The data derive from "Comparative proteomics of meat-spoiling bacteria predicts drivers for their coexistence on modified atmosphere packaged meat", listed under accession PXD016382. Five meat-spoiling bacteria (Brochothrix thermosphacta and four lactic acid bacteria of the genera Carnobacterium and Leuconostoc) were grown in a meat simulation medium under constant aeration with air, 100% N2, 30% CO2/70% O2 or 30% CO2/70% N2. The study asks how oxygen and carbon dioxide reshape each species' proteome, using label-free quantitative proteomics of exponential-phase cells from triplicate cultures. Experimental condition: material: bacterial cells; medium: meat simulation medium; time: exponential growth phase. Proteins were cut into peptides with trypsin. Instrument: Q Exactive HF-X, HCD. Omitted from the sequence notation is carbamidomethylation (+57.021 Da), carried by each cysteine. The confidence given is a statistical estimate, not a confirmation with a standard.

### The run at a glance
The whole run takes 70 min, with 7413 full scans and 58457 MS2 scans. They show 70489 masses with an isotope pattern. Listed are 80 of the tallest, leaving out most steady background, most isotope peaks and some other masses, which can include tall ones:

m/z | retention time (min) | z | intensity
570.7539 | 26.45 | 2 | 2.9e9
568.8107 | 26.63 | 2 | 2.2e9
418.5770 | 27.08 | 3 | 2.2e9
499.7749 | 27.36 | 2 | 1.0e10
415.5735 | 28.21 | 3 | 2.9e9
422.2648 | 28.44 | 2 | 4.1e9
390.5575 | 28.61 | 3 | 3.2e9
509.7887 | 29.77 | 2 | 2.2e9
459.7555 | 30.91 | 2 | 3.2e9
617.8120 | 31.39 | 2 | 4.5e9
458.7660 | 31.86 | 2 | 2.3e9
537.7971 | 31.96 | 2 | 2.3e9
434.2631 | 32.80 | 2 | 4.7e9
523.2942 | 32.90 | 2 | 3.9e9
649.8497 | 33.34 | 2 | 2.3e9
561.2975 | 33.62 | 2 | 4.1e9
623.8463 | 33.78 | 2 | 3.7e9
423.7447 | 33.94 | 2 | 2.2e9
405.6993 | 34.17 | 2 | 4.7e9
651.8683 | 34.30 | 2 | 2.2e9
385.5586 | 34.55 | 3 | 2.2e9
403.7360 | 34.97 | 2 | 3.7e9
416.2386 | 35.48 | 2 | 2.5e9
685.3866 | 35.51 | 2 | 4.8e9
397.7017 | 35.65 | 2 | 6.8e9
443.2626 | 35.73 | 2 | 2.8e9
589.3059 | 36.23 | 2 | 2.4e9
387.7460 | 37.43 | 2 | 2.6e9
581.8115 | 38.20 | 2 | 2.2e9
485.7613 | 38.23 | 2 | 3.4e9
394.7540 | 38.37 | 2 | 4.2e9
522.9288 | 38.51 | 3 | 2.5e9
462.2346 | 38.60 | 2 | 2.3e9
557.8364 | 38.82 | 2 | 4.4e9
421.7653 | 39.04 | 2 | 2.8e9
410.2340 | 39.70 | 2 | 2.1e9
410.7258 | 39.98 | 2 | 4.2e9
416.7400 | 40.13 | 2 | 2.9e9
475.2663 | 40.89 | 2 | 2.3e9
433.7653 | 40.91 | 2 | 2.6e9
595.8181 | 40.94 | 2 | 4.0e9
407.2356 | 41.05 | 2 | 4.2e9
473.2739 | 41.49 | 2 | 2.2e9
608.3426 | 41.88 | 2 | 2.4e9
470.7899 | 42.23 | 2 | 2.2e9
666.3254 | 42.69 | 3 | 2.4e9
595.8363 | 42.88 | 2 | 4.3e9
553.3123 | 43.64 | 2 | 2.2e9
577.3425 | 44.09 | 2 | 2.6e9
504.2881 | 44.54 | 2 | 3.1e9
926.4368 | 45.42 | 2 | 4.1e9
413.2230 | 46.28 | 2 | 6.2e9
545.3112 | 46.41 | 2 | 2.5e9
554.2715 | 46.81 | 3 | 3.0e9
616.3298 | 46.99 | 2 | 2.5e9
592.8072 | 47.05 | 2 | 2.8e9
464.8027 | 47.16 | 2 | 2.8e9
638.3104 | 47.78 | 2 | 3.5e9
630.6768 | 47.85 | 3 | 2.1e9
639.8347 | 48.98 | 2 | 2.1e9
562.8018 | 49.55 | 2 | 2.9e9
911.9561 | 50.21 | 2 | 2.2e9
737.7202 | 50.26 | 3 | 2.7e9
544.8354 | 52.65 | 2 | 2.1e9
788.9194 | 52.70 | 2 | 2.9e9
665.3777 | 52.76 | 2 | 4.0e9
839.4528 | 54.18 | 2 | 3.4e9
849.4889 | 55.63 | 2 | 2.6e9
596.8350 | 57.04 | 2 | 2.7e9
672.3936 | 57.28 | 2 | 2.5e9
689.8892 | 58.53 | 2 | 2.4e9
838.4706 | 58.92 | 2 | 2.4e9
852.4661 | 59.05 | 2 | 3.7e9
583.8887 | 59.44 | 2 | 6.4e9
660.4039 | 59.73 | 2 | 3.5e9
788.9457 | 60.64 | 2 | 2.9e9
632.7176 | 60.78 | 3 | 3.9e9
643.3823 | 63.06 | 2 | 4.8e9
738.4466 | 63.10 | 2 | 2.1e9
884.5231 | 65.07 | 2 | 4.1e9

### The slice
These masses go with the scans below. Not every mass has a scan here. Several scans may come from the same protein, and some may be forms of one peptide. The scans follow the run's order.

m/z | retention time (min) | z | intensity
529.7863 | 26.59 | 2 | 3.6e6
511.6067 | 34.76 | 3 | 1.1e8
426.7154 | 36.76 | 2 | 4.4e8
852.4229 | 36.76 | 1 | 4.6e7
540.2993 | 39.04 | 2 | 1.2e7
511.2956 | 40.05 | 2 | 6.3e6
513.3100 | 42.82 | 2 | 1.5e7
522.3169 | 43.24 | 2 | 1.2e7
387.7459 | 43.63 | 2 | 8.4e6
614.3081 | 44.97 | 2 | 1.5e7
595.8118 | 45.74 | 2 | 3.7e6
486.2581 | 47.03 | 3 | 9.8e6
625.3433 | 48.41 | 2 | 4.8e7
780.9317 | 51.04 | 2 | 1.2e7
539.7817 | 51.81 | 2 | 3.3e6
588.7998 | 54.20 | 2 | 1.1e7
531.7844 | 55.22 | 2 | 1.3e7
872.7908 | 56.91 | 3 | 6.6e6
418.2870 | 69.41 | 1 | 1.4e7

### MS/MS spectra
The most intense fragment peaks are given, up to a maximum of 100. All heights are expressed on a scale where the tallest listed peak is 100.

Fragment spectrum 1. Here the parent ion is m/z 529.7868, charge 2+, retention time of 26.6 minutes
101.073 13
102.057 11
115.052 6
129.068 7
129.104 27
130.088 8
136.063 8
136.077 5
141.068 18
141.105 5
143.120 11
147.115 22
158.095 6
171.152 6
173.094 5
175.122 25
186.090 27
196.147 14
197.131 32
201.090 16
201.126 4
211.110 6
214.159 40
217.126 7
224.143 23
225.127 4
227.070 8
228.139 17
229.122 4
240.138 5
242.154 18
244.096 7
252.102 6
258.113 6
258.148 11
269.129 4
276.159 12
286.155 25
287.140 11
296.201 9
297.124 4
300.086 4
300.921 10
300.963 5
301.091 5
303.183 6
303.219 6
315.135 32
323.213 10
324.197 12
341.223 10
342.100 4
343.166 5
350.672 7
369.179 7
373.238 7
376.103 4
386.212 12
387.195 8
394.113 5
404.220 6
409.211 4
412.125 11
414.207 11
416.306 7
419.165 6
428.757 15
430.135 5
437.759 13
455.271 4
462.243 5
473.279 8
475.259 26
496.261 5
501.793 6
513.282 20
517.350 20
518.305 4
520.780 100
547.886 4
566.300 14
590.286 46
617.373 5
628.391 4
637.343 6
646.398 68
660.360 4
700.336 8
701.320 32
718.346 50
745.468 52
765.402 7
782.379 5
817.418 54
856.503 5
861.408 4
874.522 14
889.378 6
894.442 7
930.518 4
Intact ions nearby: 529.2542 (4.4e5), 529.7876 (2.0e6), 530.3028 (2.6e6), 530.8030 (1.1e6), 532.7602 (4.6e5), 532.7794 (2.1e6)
Fragment annotation: 520.780 p-H2O^2, 817.418 y7, 718.346 y6, 590.286 y5, 214.159 a2, 701.320 y6-NH3, 129.104 y1-H2O, 475.259 y4, 224.143 b2-H2O, 147.115 y1, 242.154 b2, 228.139 int VQ, 566.300 b5-H2O, 101.073 a1, 386.212 y3-H2O, 276.159 y2, 324.197 b3-NH3, 102.057 immonium E, 258.148 y2-H2O, 341.223 b3, 323.213 b3-H2O, 700.336 y6-H2O, 130.088 y1-NH3, 387.195 y3-NH3, 244.096 int QD, 894.442 b8-H2O, 350.672 y6-H2O^2, 765.402 b7-H2O, 404.220 y3, 637.343 b6-H2O, 258.113 int QE, 343.166 int VQD, 225.127 b2-NH3, 409.211 y7^2
Likeliest peptide: QLVQDAQEK
Certainty: almost certain
Probably co-isolated: GGAEVETLRK, 2+, precursor 530.30. Ions: 115.052 b2, 186.090 b3, 303.219 y2, 315.135 b4, 414.207 b5, 416.306 y3, 517.350 y4, 646.398 y5, 745.468 y6

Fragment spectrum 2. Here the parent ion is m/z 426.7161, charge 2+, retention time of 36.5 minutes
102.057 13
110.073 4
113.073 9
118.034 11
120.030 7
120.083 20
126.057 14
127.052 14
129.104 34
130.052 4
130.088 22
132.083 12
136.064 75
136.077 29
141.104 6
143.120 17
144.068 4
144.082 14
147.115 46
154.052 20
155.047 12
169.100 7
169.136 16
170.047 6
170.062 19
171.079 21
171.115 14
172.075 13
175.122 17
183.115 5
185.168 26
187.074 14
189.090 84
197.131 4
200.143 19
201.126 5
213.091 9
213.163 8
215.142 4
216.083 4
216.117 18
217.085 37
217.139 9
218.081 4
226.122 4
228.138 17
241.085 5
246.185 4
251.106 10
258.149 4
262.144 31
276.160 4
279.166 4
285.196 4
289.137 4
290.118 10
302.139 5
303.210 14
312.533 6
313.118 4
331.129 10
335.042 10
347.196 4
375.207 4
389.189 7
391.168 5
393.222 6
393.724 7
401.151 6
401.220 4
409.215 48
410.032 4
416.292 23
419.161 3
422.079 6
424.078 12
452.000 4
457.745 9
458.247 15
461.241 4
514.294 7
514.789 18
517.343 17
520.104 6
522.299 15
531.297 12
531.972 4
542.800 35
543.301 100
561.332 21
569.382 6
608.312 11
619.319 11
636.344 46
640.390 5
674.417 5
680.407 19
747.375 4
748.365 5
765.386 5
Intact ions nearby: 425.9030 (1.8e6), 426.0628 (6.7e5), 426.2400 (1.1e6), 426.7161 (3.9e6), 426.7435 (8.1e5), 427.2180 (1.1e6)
Fragment annotation: 189.090 a2, 409.215 y3, 636.344 y5, 147.115 y1, 217.085 b2, 129.104 y1-H2O, 262.144 y2, 130.088 y1-NH3, 120.083 immonium F, 522.299 y4, 102.057 immonium E, 619.319 y5-NH3, 331.129 b3, 748.365 y6-NH3, 765.386 y6, 313.118 b3-H2O, 747.375 y6-H2O, 375.207 int NIF
Likeliest peptide: SENIFDK
Certainty: almost certain

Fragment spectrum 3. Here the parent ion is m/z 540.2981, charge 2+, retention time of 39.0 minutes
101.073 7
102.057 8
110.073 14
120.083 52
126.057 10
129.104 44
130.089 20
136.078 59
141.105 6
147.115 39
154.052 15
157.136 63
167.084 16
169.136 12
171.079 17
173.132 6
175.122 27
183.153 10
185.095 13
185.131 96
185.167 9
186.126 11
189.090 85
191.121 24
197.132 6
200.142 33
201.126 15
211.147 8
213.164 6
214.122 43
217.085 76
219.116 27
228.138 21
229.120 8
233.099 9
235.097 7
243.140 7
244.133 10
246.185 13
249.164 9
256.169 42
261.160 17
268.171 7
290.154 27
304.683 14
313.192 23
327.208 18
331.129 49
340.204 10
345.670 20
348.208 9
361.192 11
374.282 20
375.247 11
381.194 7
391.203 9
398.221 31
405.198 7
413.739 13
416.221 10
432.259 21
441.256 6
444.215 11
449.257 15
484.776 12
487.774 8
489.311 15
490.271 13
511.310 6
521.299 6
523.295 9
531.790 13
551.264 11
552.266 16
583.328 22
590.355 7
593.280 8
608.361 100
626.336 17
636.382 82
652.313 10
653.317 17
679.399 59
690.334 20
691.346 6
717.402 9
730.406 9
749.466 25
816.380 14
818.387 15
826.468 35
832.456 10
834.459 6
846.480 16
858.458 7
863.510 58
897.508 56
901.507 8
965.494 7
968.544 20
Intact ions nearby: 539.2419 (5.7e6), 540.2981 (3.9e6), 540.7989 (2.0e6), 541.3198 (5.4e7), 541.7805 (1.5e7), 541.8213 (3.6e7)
Compared with scan 2, the neutral mass is about 227.16 Da heavier. Recurring here: that scan's b2, b3 and y1. Shifted by that mass: that scan's y2 to 489.311 (y4 here), y3 to 636.382 (y5 here), y4 to 749.466 (y6 here), y5 to 863.510 (y7 here).
Fragment annotation: 189.090 a2, 636.382 y5, 217.085 b2, 863.510 y7, 120.083 immonium F, 331.129 b3, 129.104 y1-H2O, 147.115 y1, 749.466 y6, 432.259 y7^2, 130.089 y1-NH3, 374.282 y3, 846.480 y7-NH3, 489.311 y4, 531.790 p-NH3^2, 490.271 int FDKV, 246.185 y2, 444.215 b4, 416.221 a4, 391.203 int FDK, 102.057 immonium E, 487.774 y8-H2O^2
Likeliest peptide: SENIFDKVK
Certainty: almost certain
Probably co-isolated: TRPVEFQAPGVM(+15.99)DR, 3+, precursor 540.28. Ions: 175.122 y1, 583.328 b5, 593.280 y5, 690.334 y6, 858.458 b7

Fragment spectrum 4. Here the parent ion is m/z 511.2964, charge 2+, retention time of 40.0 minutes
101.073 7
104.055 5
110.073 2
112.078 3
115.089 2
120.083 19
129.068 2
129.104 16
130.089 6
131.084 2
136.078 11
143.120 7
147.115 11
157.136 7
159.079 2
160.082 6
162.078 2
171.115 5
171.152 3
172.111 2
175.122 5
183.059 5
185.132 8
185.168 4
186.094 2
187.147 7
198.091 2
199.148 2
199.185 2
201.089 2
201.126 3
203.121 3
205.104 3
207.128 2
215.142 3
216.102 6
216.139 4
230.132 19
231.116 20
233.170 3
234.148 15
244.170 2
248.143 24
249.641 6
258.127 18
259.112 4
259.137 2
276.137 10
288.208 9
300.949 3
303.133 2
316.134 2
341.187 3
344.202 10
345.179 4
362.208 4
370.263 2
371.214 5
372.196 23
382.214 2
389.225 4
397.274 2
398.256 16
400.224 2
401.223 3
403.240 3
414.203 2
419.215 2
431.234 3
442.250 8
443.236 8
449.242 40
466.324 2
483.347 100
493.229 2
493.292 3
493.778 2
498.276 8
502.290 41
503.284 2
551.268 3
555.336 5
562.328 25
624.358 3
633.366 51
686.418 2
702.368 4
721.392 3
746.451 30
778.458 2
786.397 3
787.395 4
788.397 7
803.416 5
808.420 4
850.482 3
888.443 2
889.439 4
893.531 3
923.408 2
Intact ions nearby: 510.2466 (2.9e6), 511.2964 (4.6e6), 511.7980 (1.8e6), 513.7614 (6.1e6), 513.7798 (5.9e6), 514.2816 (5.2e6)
Fragment annotation: 633.366 y6, 502.290 p-H2O^2, 449.242 y4, 746.451 y7, 562.328 y5, 248.143 a2, 372.196 b3-NH3, 120.083 immonium F, 258.127 b2-H2O, 129.104 y1-H2O, 234.148 y2, 147.115 y1, 344.202 y3-H2O, 276.137 b2, 442.250 b4-H2O, 443.236 b4-NH3, 185.132 int IA, 157.136 int IA-CO, 101.073 a1, 130.089 y1-NH3, 216.102 int SQ, 555.336 b5-H2O, 371.214 b3-H2O, 362.208 y3, 345.179 y3-NH3, 216.139 y2-H2O, 389.225 b3, 259.112 b2-NH3, 201.126 int IS, 431.234 y4-H2O, 400.224 int AISQ, 303.133 int SQS, 198.091 int SQ-H2O
Likeliest peptide: QFIAISQSK
Certainty: almost certain

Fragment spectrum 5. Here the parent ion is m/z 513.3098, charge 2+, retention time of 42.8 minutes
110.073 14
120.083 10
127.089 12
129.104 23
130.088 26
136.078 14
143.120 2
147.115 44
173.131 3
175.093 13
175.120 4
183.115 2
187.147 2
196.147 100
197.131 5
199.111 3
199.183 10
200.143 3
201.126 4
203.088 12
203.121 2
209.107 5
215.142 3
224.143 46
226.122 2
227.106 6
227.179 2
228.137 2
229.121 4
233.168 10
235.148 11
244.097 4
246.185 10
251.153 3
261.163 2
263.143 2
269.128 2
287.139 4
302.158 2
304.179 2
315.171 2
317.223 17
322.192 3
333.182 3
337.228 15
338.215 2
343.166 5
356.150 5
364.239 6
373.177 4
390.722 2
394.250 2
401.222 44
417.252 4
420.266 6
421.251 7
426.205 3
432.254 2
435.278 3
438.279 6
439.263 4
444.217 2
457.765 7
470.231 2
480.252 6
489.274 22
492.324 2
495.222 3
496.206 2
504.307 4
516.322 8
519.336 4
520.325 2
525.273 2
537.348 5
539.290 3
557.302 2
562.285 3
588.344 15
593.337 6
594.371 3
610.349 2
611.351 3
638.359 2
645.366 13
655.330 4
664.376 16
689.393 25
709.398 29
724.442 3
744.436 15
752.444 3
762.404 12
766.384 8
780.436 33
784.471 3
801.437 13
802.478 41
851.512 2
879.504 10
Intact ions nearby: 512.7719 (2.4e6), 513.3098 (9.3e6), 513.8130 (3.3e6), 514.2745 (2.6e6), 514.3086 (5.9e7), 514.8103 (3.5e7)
Fragment annotation: none
Likeliest peptide: unidentified

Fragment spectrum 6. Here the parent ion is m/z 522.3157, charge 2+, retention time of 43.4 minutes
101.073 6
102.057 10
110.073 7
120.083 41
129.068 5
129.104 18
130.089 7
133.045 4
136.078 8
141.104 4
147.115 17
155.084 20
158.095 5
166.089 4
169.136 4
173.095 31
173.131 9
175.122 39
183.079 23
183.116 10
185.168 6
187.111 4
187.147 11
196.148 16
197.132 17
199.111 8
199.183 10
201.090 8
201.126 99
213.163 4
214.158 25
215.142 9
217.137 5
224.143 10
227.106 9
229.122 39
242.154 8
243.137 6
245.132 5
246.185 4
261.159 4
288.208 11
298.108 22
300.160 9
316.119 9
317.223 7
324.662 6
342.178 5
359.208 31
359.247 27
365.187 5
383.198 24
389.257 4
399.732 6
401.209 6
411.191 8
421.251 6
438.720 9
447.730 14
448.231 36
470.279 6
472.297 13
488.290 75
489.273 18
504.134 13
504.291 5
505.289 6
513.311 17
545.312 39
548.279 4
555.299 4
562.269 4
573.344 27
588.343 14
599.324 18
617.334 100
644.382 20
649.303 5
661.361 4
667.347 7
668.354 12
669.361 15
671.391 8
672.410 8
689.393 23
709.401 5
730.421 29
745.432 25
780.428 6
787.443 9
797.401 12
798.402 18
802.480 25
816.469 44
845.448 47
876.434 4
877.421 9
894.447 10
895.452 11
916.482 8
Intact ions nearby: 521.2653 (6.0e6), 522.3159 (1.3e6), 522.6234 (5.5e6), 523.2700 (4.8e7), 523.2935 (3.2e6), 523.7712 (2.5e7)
Fragment annotation: 214.158 a2, 802.480 y8, 689.393 y7, 489.273 y5, 129.104 y1-H2O, 513.311 p-H2O^2, 147.115 y1, 588.343 y6, 224.143 b2-H2O, 242.154 b2, 130.089 y1-NH3, 317.223 y3, 101.073 a1, 709.401 b7-H2O, 246.185 y2
Likeliest peptide: QILTVGDAVK
Certainty: highly likely
Probably co-isolated: DIATVGEIAR, 2+, precursor 522.80. Ions: 175.122 y1, 229.122 b2, 300.160 b3, 359.247 y3, 401.209 b4, 488.290 y4, 545.312 y5, 644.382 y6, 745.432 y7, 816.469 y8

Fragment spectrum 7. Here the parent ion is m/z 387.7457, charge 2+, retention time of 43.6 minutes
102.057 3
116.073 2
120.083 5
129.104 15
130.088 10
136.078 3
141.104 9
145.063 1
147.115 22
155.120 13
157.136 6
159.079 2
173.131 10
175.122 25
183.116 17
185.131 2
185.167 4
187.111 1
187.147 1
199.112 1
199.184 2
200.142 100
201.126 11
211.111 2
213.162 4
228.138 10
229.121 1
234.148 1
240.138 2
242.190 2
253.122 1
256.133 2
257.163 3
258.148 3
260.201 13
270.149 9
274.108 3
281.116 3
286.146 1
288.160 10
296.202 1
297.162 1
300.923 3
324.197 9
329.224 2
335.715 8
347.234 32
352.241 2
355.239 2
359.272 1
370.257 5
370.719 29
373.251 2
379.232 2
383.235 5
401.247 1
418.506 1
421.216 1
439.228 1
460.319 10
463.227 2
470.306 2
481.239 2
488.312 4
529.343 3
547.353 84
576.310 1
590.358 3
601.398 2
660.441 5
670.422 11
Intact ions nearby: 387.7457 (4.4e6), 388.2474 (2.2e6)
Fragment annotation: 200.142 a2, 547.353 y5, 347.234 y3, 147.115 y1, 183.116 int IS-H2O, 129.104 y1-H2O, 260.201 y2, 201.126 int IS, 288.160 int SIS, 228.138 b2, 130.088 y1-NH3, 460.319 y4, 173.131 int IS-CO, 270.149 int SIS-H2O, 660.441 y6, 529.343 y5-H2O, 242.190 y2-H2O, 329.224 y3-H2O, 379.232 p-NH3^2, 211.111 b2-NH3, 297.162 b3-H2O, 401.247 int ISIS
Likeliest peptide: NISISLK
Certainty: almost certain

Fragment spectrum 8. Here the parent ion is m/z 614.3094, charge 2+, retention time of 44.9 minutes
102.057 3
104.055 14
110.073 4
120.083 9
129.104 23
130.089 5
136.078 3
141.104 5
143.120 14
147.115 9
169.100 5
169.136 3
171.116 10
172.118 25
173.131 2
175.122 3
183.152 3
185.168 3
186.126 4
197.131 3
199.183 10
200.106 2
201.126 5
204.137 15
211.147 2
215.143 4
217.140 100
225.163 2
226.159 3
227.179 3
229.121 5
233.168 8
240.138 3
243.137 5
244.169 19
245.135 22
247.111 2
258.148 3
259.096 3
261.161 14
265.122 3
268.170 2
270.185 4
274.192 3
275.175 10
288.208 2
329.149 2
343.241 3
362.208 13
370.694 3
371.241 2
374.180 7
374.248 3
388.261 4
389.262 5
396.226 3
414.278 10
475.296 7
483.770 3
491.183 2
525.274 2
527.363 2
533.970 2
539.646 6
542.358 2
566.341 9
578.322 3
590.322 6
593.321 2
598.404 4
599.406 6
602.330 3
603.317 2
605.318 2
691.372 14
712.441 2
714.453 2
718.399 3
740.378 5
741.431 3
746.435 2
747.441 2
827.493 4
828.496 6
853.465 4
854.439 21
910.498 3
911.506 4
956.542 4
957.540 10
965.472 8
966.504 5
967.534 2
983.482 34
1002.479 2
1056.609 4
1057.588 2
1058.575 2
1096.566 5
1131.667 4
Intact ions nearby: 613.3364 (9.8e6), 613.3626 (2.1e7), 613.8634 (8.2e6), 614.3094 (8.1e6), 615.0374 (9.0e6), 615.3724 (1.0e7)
Fragment annotation: 217.140 a2, 983.482 y9, 129.104 y1-H2O, 245.135 b2, 854.439 y8, 204.137 y2, 261.161 y3, 104.055 immonium M, 691.372 y7, 362.208 y4, 147.115 y1, 965.472 y9-H2O, 475.296 y5, 374.180 b3, 590.322 y6, 201.126 int DL-CO, 1096.566 y10, 229.121 int DL, 130.089 y1-NH3, 243.137 int IE, 186.126 y2-H2O, 215.143 int LT, 136.078 immonium Y, 197.131 int LT-H2O, 265.122 int YT, 102.057 immonium E, 247.111 int YT-H2O
Likeliest peptide: MIEYTDLTGGK
Certainty: almost certain
Probably co-isolated: GLVENNPIIAGK, 2+, precursor 612.86. Ions: 171.116 b2, 270.185 b3, 275.175 y3, 388.261 y4, 598.404 y6, 712.441 y7

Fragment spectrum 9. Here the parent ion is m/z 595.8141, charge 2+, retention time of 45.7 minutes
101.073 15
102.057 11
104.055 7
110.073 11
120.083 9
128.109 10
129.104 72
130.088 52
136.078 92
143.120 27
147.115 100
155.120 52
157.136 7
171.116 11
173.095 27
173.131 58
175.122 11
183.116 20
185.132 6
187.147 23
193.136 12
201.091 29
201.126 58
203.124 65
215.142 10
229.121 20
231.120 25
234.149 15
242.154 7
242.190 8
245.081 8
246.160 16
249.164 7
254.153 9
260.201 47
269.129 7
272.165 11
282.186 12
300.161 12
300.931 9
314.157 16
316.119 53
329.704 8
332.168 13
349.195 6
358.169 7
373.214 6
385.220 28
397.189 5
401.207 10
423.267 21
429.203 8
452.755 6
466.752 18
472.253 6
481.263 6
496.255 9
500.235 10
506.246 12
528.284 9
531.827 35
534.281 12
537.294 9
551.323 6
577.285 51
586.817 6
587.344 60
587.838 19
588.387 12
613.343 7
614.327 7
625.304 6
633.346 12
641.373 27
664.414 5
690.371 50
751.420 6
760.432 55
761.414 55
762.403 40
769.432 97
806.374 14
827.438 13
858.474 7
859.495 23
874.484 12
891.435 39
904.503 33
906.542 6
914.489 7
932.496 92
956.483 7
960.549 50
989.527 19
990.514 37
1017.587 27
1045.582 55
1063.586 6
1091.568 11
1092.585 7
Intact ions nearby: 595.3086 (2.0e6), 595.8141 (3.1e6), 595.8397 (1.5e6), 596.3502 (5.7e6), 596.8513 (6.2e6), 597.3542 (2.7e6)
Fragment annotation: 761.414 y7, 316.119 b3, 577.285 y5, 690.371 y6, 201.091 b2, 173.095 a2, 989.527 y9, 246.160 y2, 506.246 y4, 175.122 y1, 102.057 immonium E, 401.207 a4, 429.203 b4, 104.055 immonium M
Likeliest peptide: AEDLAIAMEAR at M+1
Certainty: highly likely
Probably co-isolated: VTVEEVNAAMK, 2+, precursor 595.81. Ions: 147.115 y1, 201.126 b2, 349.195 y3, 534.281 y5, 633.346 y6, 891.435 y8

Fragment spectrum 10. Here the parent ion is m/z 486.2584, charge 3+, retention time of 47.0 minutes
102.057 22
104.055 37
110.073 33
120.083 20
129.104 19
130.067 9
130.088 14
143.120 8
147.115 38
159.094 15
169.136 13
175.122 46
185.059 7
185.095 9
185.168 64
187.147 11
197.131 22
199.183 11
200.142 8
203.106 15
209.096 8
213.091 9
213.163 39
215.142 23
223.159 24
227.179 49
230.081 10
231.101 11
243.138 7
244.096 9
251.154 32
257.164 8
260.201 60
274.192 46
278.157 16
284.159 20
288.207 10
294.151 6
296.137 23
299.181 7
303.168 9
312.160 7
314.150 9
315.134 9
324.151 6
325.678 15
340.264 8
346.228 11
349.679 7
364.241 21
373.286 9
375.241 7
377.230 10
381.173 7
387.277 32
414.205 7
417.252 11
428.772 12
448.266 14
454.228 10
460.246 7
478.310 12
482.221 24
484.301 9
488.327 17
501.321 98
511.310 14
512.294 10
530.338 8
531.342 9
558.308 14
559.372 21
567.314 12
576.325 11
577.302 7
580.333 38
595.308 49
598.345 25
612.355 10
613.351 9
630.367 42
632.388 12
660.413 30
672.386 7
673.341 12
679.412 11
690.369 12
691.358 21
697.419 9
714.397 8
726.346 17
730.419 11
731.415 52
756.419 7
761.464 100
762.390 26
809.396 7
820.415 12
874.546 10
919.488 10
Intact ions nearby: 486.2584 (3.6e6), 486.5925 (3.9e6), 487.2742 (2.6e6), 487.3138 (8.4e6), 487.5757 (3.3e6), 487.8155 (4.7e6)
Fragment annotation: 501.321 y4, 731.415 y6, 595.308 b5, 175.122 y1, 274.192 y2, 630.367 y5, 104.055 immonium M, 110.073 immonium H, 387.277 y3, 482.221 b4, 296.137 b3, 102.057 immonium E, 726.346 b6, 159.094 immonium W, 567.314 a5, 612.355 y5-H2O, 454.228 a4, 257.164 y2-NH3, 577.302 b5-H2O, 809.396 b7-H2O, 414.205 b7^2, 381.173 int GHW
Likeliest peptide: TGHWLMTENIVR
Certainty: almost certain

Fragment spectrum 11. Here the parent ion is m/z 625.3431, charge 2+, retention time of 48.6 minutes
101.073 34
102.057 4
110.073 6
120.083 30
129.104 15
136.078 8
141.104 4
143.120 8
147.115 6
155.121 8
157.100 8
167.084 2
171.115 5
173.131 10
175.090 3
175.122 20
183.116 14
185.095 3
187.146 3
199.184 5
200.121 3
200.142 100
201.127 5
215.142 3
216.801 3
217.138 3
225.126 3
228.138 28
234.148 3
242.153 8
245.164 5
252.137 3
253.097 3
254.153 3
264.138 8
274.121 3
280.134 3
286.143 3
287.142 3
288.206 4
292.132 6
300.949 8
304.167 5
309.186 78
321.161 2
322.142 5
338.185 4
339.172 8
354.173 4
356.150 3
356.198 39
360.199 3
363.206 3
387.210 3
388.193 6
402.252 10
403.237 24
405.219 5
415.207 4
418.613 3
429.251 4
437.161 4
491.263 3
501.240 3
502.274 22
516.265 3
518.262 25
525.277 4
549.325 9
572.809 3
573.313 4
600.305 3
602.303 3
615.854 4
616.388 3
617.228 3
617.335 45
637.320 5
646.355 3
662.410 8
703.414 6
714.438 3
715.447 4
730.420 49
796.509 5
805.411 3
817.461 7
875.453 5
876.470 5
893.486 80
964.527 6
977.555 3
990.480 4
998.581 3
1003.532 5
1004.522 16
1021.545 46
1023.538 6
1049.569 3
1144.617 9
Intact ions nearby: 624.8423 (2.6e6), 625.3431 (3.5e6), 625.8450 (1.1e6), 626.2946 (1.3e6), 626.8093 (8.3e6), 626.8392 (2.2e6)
Fragment annotation: 200.142 a2, 893.486 y7, 730.420 y6, 1021.545 y8, 617.335 y5, 356.198 b3, 101.073 immonium Q, 228.138 b2, 518.262 y4, 403.237 y3, 502.274 y8-H2O^2, 175.122 y1, 1004.522 y8-NH3, 242.153 int LQ, 339.172 b3-NH3, 136.078 immonium Y, 264.138 int QY-CO, 292.132 int QY, 405.219 int LQY, 1003.532 y8-H2O, 304.167 y2, 102.057 immonium E, 338.185 b3-H2O, 501.240 y4-NH3, 287.142 y2-NH3, 600.305 y5-NH3
Likeliest peptide: NLQYIVDVER at M+1
Certainty: highly likely

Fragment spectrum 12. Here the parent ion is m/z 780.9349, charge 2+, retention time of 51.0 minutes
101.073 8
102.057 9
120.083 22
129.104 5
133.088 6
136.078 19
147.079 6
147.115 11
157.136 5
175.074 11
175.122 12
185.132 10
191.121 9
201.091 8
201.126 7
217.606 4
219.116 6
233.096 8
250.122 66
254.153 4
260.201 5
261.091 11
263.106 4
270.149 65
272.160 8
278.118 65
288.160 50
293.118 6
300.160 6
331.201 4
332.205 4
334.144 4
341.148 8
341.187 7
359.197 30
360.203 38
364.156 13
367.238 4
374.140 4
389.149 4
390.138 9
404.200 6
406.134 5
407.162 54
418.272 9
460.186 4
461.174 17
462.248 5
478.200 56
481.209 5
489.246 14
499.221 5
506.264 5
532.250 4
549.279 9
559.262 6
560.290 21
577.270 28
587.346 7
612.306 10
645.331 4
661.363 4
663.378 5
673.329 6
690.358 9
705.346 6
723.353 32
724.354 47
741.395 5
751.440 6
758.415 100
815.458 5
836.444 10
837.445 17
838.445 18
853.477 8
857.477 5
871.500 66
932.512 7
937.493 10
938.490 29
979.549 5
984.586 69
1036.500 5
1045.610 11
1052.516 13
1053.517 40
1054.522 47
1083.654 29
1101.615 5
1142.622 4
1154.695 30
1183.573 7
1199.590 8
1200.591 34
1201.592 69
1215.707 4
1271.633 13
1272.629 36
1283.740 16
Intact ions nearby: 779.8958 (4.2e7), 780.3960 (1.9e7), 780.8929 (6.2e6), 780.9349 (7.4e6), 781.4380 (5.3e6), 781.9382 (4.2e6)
Fragment annotation: 758.415 y7, 984.586 y9, 871.500 y8, 250.122 a2, 278.118 b2, 478.200 b4, 407.162 b3, 1154.695 y11, 1083.654 y10, 577.270 b5, 136.078 immonium Y, 461.174 b4-NH3, 1283.740 y12, 364.156 int YEA, 147.115 y1, 261.091 b2-NH3, 612.306 int PNESAL, 185.132 int AL, 690.358 b6, 390.138 b3-NH3, 418.272 y4, 102.057 immonium E, 201.091 int EA, 341.148 int PNE, 300.160 int EAV, 673.329 b6-NH3, 293.118 int YE, 559.262 b5-H2O, 157.136 int AL-CO, 129.104 y1-H2O, 741.395 y7-NH3, 499.221 int PNESA, 260.201 y2, 460.186 b4-H2O, 389.149 b3-H2O, 661.363 y6
Likeliest peptide: NYEAVILPNESALK
Certainty: highly likely
Probably co-isolated: SSLAFDTLYAEGQR, 2+, precursor 779.40. Ions: 175.074 b2, 175.122 y1, 288.160 b3, 359.197 b4, 360.203 y3, 489.246 y4, 560.290 y5, 723.353 y6, 836.444 y7, 937.493 y8, 1052.516 y9, 1199.590 y10

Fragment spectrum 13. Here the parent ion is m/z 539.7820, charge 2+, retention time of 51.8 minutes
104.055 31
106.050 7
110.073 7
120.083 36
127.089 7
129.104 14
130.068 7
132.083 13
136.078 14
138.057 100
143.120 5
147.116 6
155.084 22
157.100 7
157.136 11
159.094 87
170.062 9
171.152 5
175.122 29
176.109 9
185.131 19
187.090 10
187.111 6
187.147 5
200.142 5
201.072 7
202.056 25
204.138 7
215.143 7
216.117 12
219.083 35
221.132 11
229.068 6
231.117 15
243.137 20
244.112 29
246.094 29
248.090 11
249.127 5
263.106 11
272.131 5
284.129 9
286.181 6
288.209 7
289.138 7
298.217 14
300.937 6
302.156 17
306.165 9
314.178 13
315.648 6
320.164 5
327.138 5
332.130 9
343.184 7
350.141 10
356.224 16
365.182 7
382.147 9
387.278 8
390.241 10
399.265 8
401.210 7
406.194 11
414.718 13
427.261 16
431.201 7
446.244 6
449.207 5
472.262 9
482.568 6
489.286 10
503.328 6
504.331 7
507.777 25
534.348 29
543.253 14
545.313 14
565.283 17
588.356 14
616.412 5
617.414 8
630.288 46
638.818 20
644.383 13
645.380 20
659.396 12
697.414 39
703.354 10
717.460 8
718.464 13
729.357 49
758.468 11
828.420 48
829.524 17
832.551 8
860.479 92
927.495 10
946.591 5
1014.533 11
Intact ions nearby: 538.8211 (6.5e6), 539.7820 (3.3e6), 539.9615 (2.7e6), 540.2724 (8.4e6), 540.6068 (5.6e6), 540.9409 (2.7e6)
Fragment annotation: 860.479 y6, 697.414 y5, 120.083 immonium F, 219.083 b2, 104.055 immonium M, 175.122 y1, 534.348 y4, 155.084 b2-CH4SO, 136.078 immonium Y, 382.147 b3, 387.278 y3, 201.072 b2-H2O, 288.209 y2
Likeliest peptide: AM(+15.99)YYFVLR
Certainty: almost certain
Probably co-isolated: VGWFDSVVVSHACR, 3+, precursor 540.27. Ions: 157.100 b2, 343.184 b3, 406.194 y3, 543.253 y4, 630.288 y5, 729.357 y6, 927.495 y8, 1014.533 y9

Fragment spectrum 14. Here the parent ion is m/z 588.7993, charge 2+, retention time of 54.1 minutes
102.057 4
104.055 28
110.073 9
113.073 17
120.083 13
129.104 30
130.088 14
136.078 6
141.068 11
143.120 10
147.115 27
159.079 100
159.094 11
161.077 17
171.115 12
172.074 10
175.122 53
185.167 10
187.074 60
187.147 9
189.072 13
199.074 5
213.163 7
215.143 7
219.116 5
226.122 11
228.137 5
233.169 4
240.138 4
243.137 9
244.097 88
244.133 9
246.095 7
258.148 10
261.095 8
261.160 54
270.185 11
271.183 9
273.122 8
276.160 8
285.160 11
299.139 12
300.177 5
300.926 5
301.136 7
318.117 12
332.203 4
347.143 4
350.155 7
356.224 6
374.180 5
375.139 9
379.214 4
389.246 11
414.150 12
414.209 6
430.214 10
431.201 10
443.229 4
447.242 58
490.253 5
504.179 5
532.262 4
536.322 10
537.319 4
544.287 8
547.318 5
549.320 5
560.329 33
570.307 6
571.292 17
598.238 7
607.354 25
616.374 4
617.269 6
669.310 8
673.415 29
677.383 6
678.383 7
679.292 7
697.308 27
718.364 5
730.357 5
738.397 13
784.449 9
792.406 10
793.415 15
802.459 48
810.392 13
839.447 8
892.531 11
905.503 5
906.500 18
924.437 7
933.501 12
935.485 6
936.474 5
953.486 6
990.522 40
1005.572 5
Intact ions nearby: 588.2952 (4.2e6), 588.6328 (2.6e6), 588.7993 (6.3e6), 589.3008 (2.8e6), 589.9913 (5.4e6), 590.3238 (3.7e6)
Fragment annotation: 159.079 a2, 244.097 b3, 187.074 b2, 447.242 y3, 261.160 y2, 802.459 y6, 990.522 y8, 560.329 y4, 129.104 y1-H2O, 673.415 y5, 104.055 immonium M, 147.115 y1, 161.077 int GM-CO, 130.088 y1-NH3, 189.072 int GM, 318.117 int GME, 933.501 y7, 159.094 immonium W, 431.201 int GMEL, 430.214 y3-NH3, 784.449 y6-H2O, 244.133 y2-NH3, 243.137 int EL, 375.139 b4, 261.095 int ME, 301.136 int WN, 215.143 int EL-CO, 356.224 int ELL, 617.269 b6, 504.179 b5, 730.357 b7, 300.177 int LW, 374.180 int MEL, 347.143 a4, 102.057 immonium E
Likeliest peptide: DAGMELLWNK
Certainty: almost certain
Probably co-isolated: GLVLDQAVFGR, 2+, precursor 587.84. Ions: 171.115 b2, 175.122 y1, 270.185 b3, 379.214 y3, 549.320 y5, 677.383 y6, 905.503 y8

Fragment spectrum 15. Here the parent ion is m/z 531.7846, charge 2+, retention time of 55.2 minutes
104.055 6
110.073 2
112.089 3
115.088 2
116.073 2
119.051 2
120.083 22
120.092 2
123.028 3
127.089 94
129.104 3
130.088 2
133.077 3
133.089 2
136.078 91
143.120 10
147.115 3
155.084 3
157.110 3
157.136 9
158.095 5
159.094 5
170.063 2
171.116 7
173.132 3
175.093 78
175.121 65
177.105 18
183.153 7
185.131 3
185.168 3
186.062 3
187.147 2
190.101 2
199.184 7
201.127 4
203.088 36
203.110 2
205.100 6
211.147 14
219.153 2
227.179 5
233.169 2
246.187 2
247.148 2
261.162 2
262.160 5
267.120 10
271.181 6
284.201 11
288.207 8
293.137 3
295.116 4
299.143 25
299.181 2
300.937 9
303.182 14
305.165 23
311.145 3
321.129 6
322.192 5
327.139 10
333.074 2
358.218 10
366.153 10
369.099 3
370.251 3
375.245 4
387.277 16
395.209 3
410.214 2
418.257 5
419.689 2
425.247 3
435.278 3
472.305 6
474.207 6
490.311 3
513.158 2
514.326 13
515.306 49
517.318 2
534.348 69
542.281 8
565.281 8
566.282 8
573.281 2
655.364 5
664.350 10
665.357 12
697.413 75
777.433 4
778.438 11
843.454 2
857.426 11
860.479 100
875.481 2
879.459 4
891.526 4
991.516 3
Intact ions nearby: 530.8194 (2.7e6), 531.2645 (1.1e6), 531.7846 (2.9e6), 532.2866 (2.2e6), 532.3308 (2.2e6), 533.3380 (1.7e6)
Compared with scan 13, this peptide measures about 15.99 Da lighter. Shared peaks include that scan's y1, y2, y3, y4, y5 and y6. Moved by the same mass: scan 13's b2 to 203.088, b3 to 366.153.
Fragment annotation: 860.479 y6, 136.078 immonium Y, 175.093 a2, 697.413 y5, 534.348 y4, 175.121 y1, 203.088 b2, 299.143 int YY-CO, 120.083 immonium F, 387.277 y3, 327.139 int YY, 267.120 int MY-CO, 366.153 b3, 288.207 y2, 474.207 int YYF, 104.055 immonium M, 271.181 y2-NH3, 158.095 y1-NH3, 295.116 int MY, 370.251 y3-NH3, 157.110 y1-H2O, 311.145 int YF, 112.089 immonium R-NH3, 991.516 y7, 410.214 int YFV, 517.318 y4-NH3, 247.148 int FV, 573.281 int YYFV, 219.153 int FV-CO, 843.454 y6-NH3
Likeliest peptide: AMYYFVLR
Certainty: almost certain
Probably co-isolated: GIILVFDQR, 2+, precursor 530.82. Ions: 171.116 b2, 284.201 b3, 303.182 y2, 565.281 y4, 664.350 y5, 777.433 y6

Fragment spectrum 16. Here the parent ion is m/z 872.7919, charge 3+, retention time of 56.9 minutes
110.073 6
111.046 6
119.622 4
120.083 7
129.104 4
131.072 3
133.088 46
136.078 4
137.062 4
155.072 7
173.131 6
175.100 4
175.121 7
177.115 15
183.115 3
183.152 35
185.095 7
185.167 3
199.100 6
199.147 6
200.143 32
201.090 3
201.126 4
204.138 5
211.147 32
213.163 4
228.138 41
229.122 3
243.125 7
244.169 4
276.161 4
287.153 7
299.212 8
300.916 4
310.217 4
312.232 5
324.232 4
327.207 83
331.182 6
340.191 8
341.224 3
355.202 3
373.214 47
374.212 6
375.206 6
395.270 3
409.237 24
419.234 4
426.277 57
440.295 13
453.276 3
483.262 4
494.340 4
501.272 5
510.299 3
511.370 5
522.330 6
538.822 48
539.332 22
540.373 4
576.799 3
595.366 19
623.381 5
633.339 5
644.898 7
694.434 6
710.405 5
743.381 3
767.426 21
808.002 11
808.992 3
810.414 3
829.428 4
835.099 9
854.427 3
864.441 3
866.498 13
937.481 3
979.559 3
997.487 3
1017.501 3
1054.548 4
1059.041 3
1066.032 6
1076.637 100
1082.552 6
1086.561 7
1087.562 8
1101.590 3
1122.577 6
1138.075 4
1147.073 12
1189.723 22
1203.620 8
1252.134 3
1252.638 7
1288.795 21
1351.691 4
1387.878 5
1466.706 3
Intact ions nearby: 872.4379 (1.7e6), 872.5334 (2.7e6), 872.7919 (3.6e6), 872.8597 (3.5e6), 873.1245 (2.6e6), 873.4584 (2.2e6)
Fragment annotation: 373.214 y4, 183.152 a2, 211.147 b2, 1147.073 y20^2, 835.099 y22^3, 1203.620 y21^2, 1252.638 y22^2 isotope, 110.073 immonium H, 1082.552 y19^2, 1122.577 b19^2, 501.272 y5, 623.381 b6, 633.339 b11^2, 324.232 b3, 483.262 y5-H2O, 1138.075 y20-H2O^2, 136.078 immonium Y, 276.161 y3, 1351.691 y12, 864.441 b15-H2O^2, 1252.134 y22^2, 1101.590 y10, 997.487 y17^2, 510.299 b5, 937.481 b16^2, 1466.706 y13, 453.276 b4, 355.202 y4-H2O
Likeliest peptide: IPIEGLLNYHDSYTEKLEQPSGL
Certainty: almost certain

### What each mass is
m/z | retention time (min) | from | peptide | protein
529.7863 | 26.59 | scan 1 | QLVQDAQEK | NLPA lipoprotein (A0A1D2L278)
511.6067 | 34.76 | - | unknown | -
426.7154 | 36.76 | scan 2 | SENIFDK | acpA
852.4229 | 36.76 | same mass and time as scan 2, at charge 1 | SENIFDK | acpA
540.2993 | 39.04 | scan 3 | SENIFDKVK | acpA
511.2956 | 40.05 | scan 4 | QFIAISQSK | NLPA lipoprotein (A0A1D2L278)
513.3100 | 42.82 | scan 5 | unknown | -
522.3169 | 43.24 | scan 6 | QILTVGDAVK | acpA
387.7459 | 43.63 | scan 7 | NISISLK | NLPA lipoprotein (A0A1D2L278)
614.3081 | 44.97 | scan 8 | MIEYTDLTGGK | Putative 8-oxo-dGTP diphosphatase YtkD (A0A2X0QIJ6)
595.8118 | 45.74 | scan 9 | AEDLAIAMEAR at M+1 | ecfT
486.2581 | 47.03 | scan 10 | TGHWLMTENIVR | Putative 8-oxo-dGTP diphosphatase YtkD (A0A2X0QIJ6)
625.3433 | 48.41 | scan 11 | NLQYIVDVER at M+1 | -
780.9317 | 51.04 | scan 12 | NYEAVILPNESALK | NLPA lipoprotein (A0A1D2L278)
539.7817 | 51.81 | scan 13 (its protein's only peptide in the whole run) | AM(+15.99)YYFVLR | DUF2508 domain-containing protein (A0A1D2KGL4) (rests on one peptide)
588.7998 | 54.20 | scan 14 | DAGMELLWNK | Putative 8-oxo-dGTP diphosphatase YtkD (A0A2X0QIJ6)
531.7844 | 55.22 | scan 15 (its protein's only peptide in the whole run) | AMYYFVLR | DUF2508 domain-containing protein (A0A1D2KGL4) (rests on one peptide)
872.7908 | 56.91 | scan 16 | IPIEGLLNYHDSYTEKLEQPSGL | NLPA lipoprotein (A0A1D2L278)
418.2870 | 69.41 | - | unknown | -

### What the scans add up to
- Scans 1, 4, 7, 12 and 16: 5 peptides of NLPA lipoprotein (CNY62_04275, A0A1D2L278). These scans cover residues 48-63, 193-206, 244-252 and 271-293 of its 293 residues.
- Scans 2, 3 and 6: 3 peptides of Acyl carrier protein (acpA, A0A1D2KVW7). These scans cover residues 2-10 and 63-72 of its 78 residues.
- Scans 8, 10 and 14: 3 peptides of Putative 8-oxo-dGTP diphosphatase YtkD (BTBSAS_180041, A0A2X0QIJ6). These scans cover residues 1-11, 36-47 and 148-157 of its 164 residues.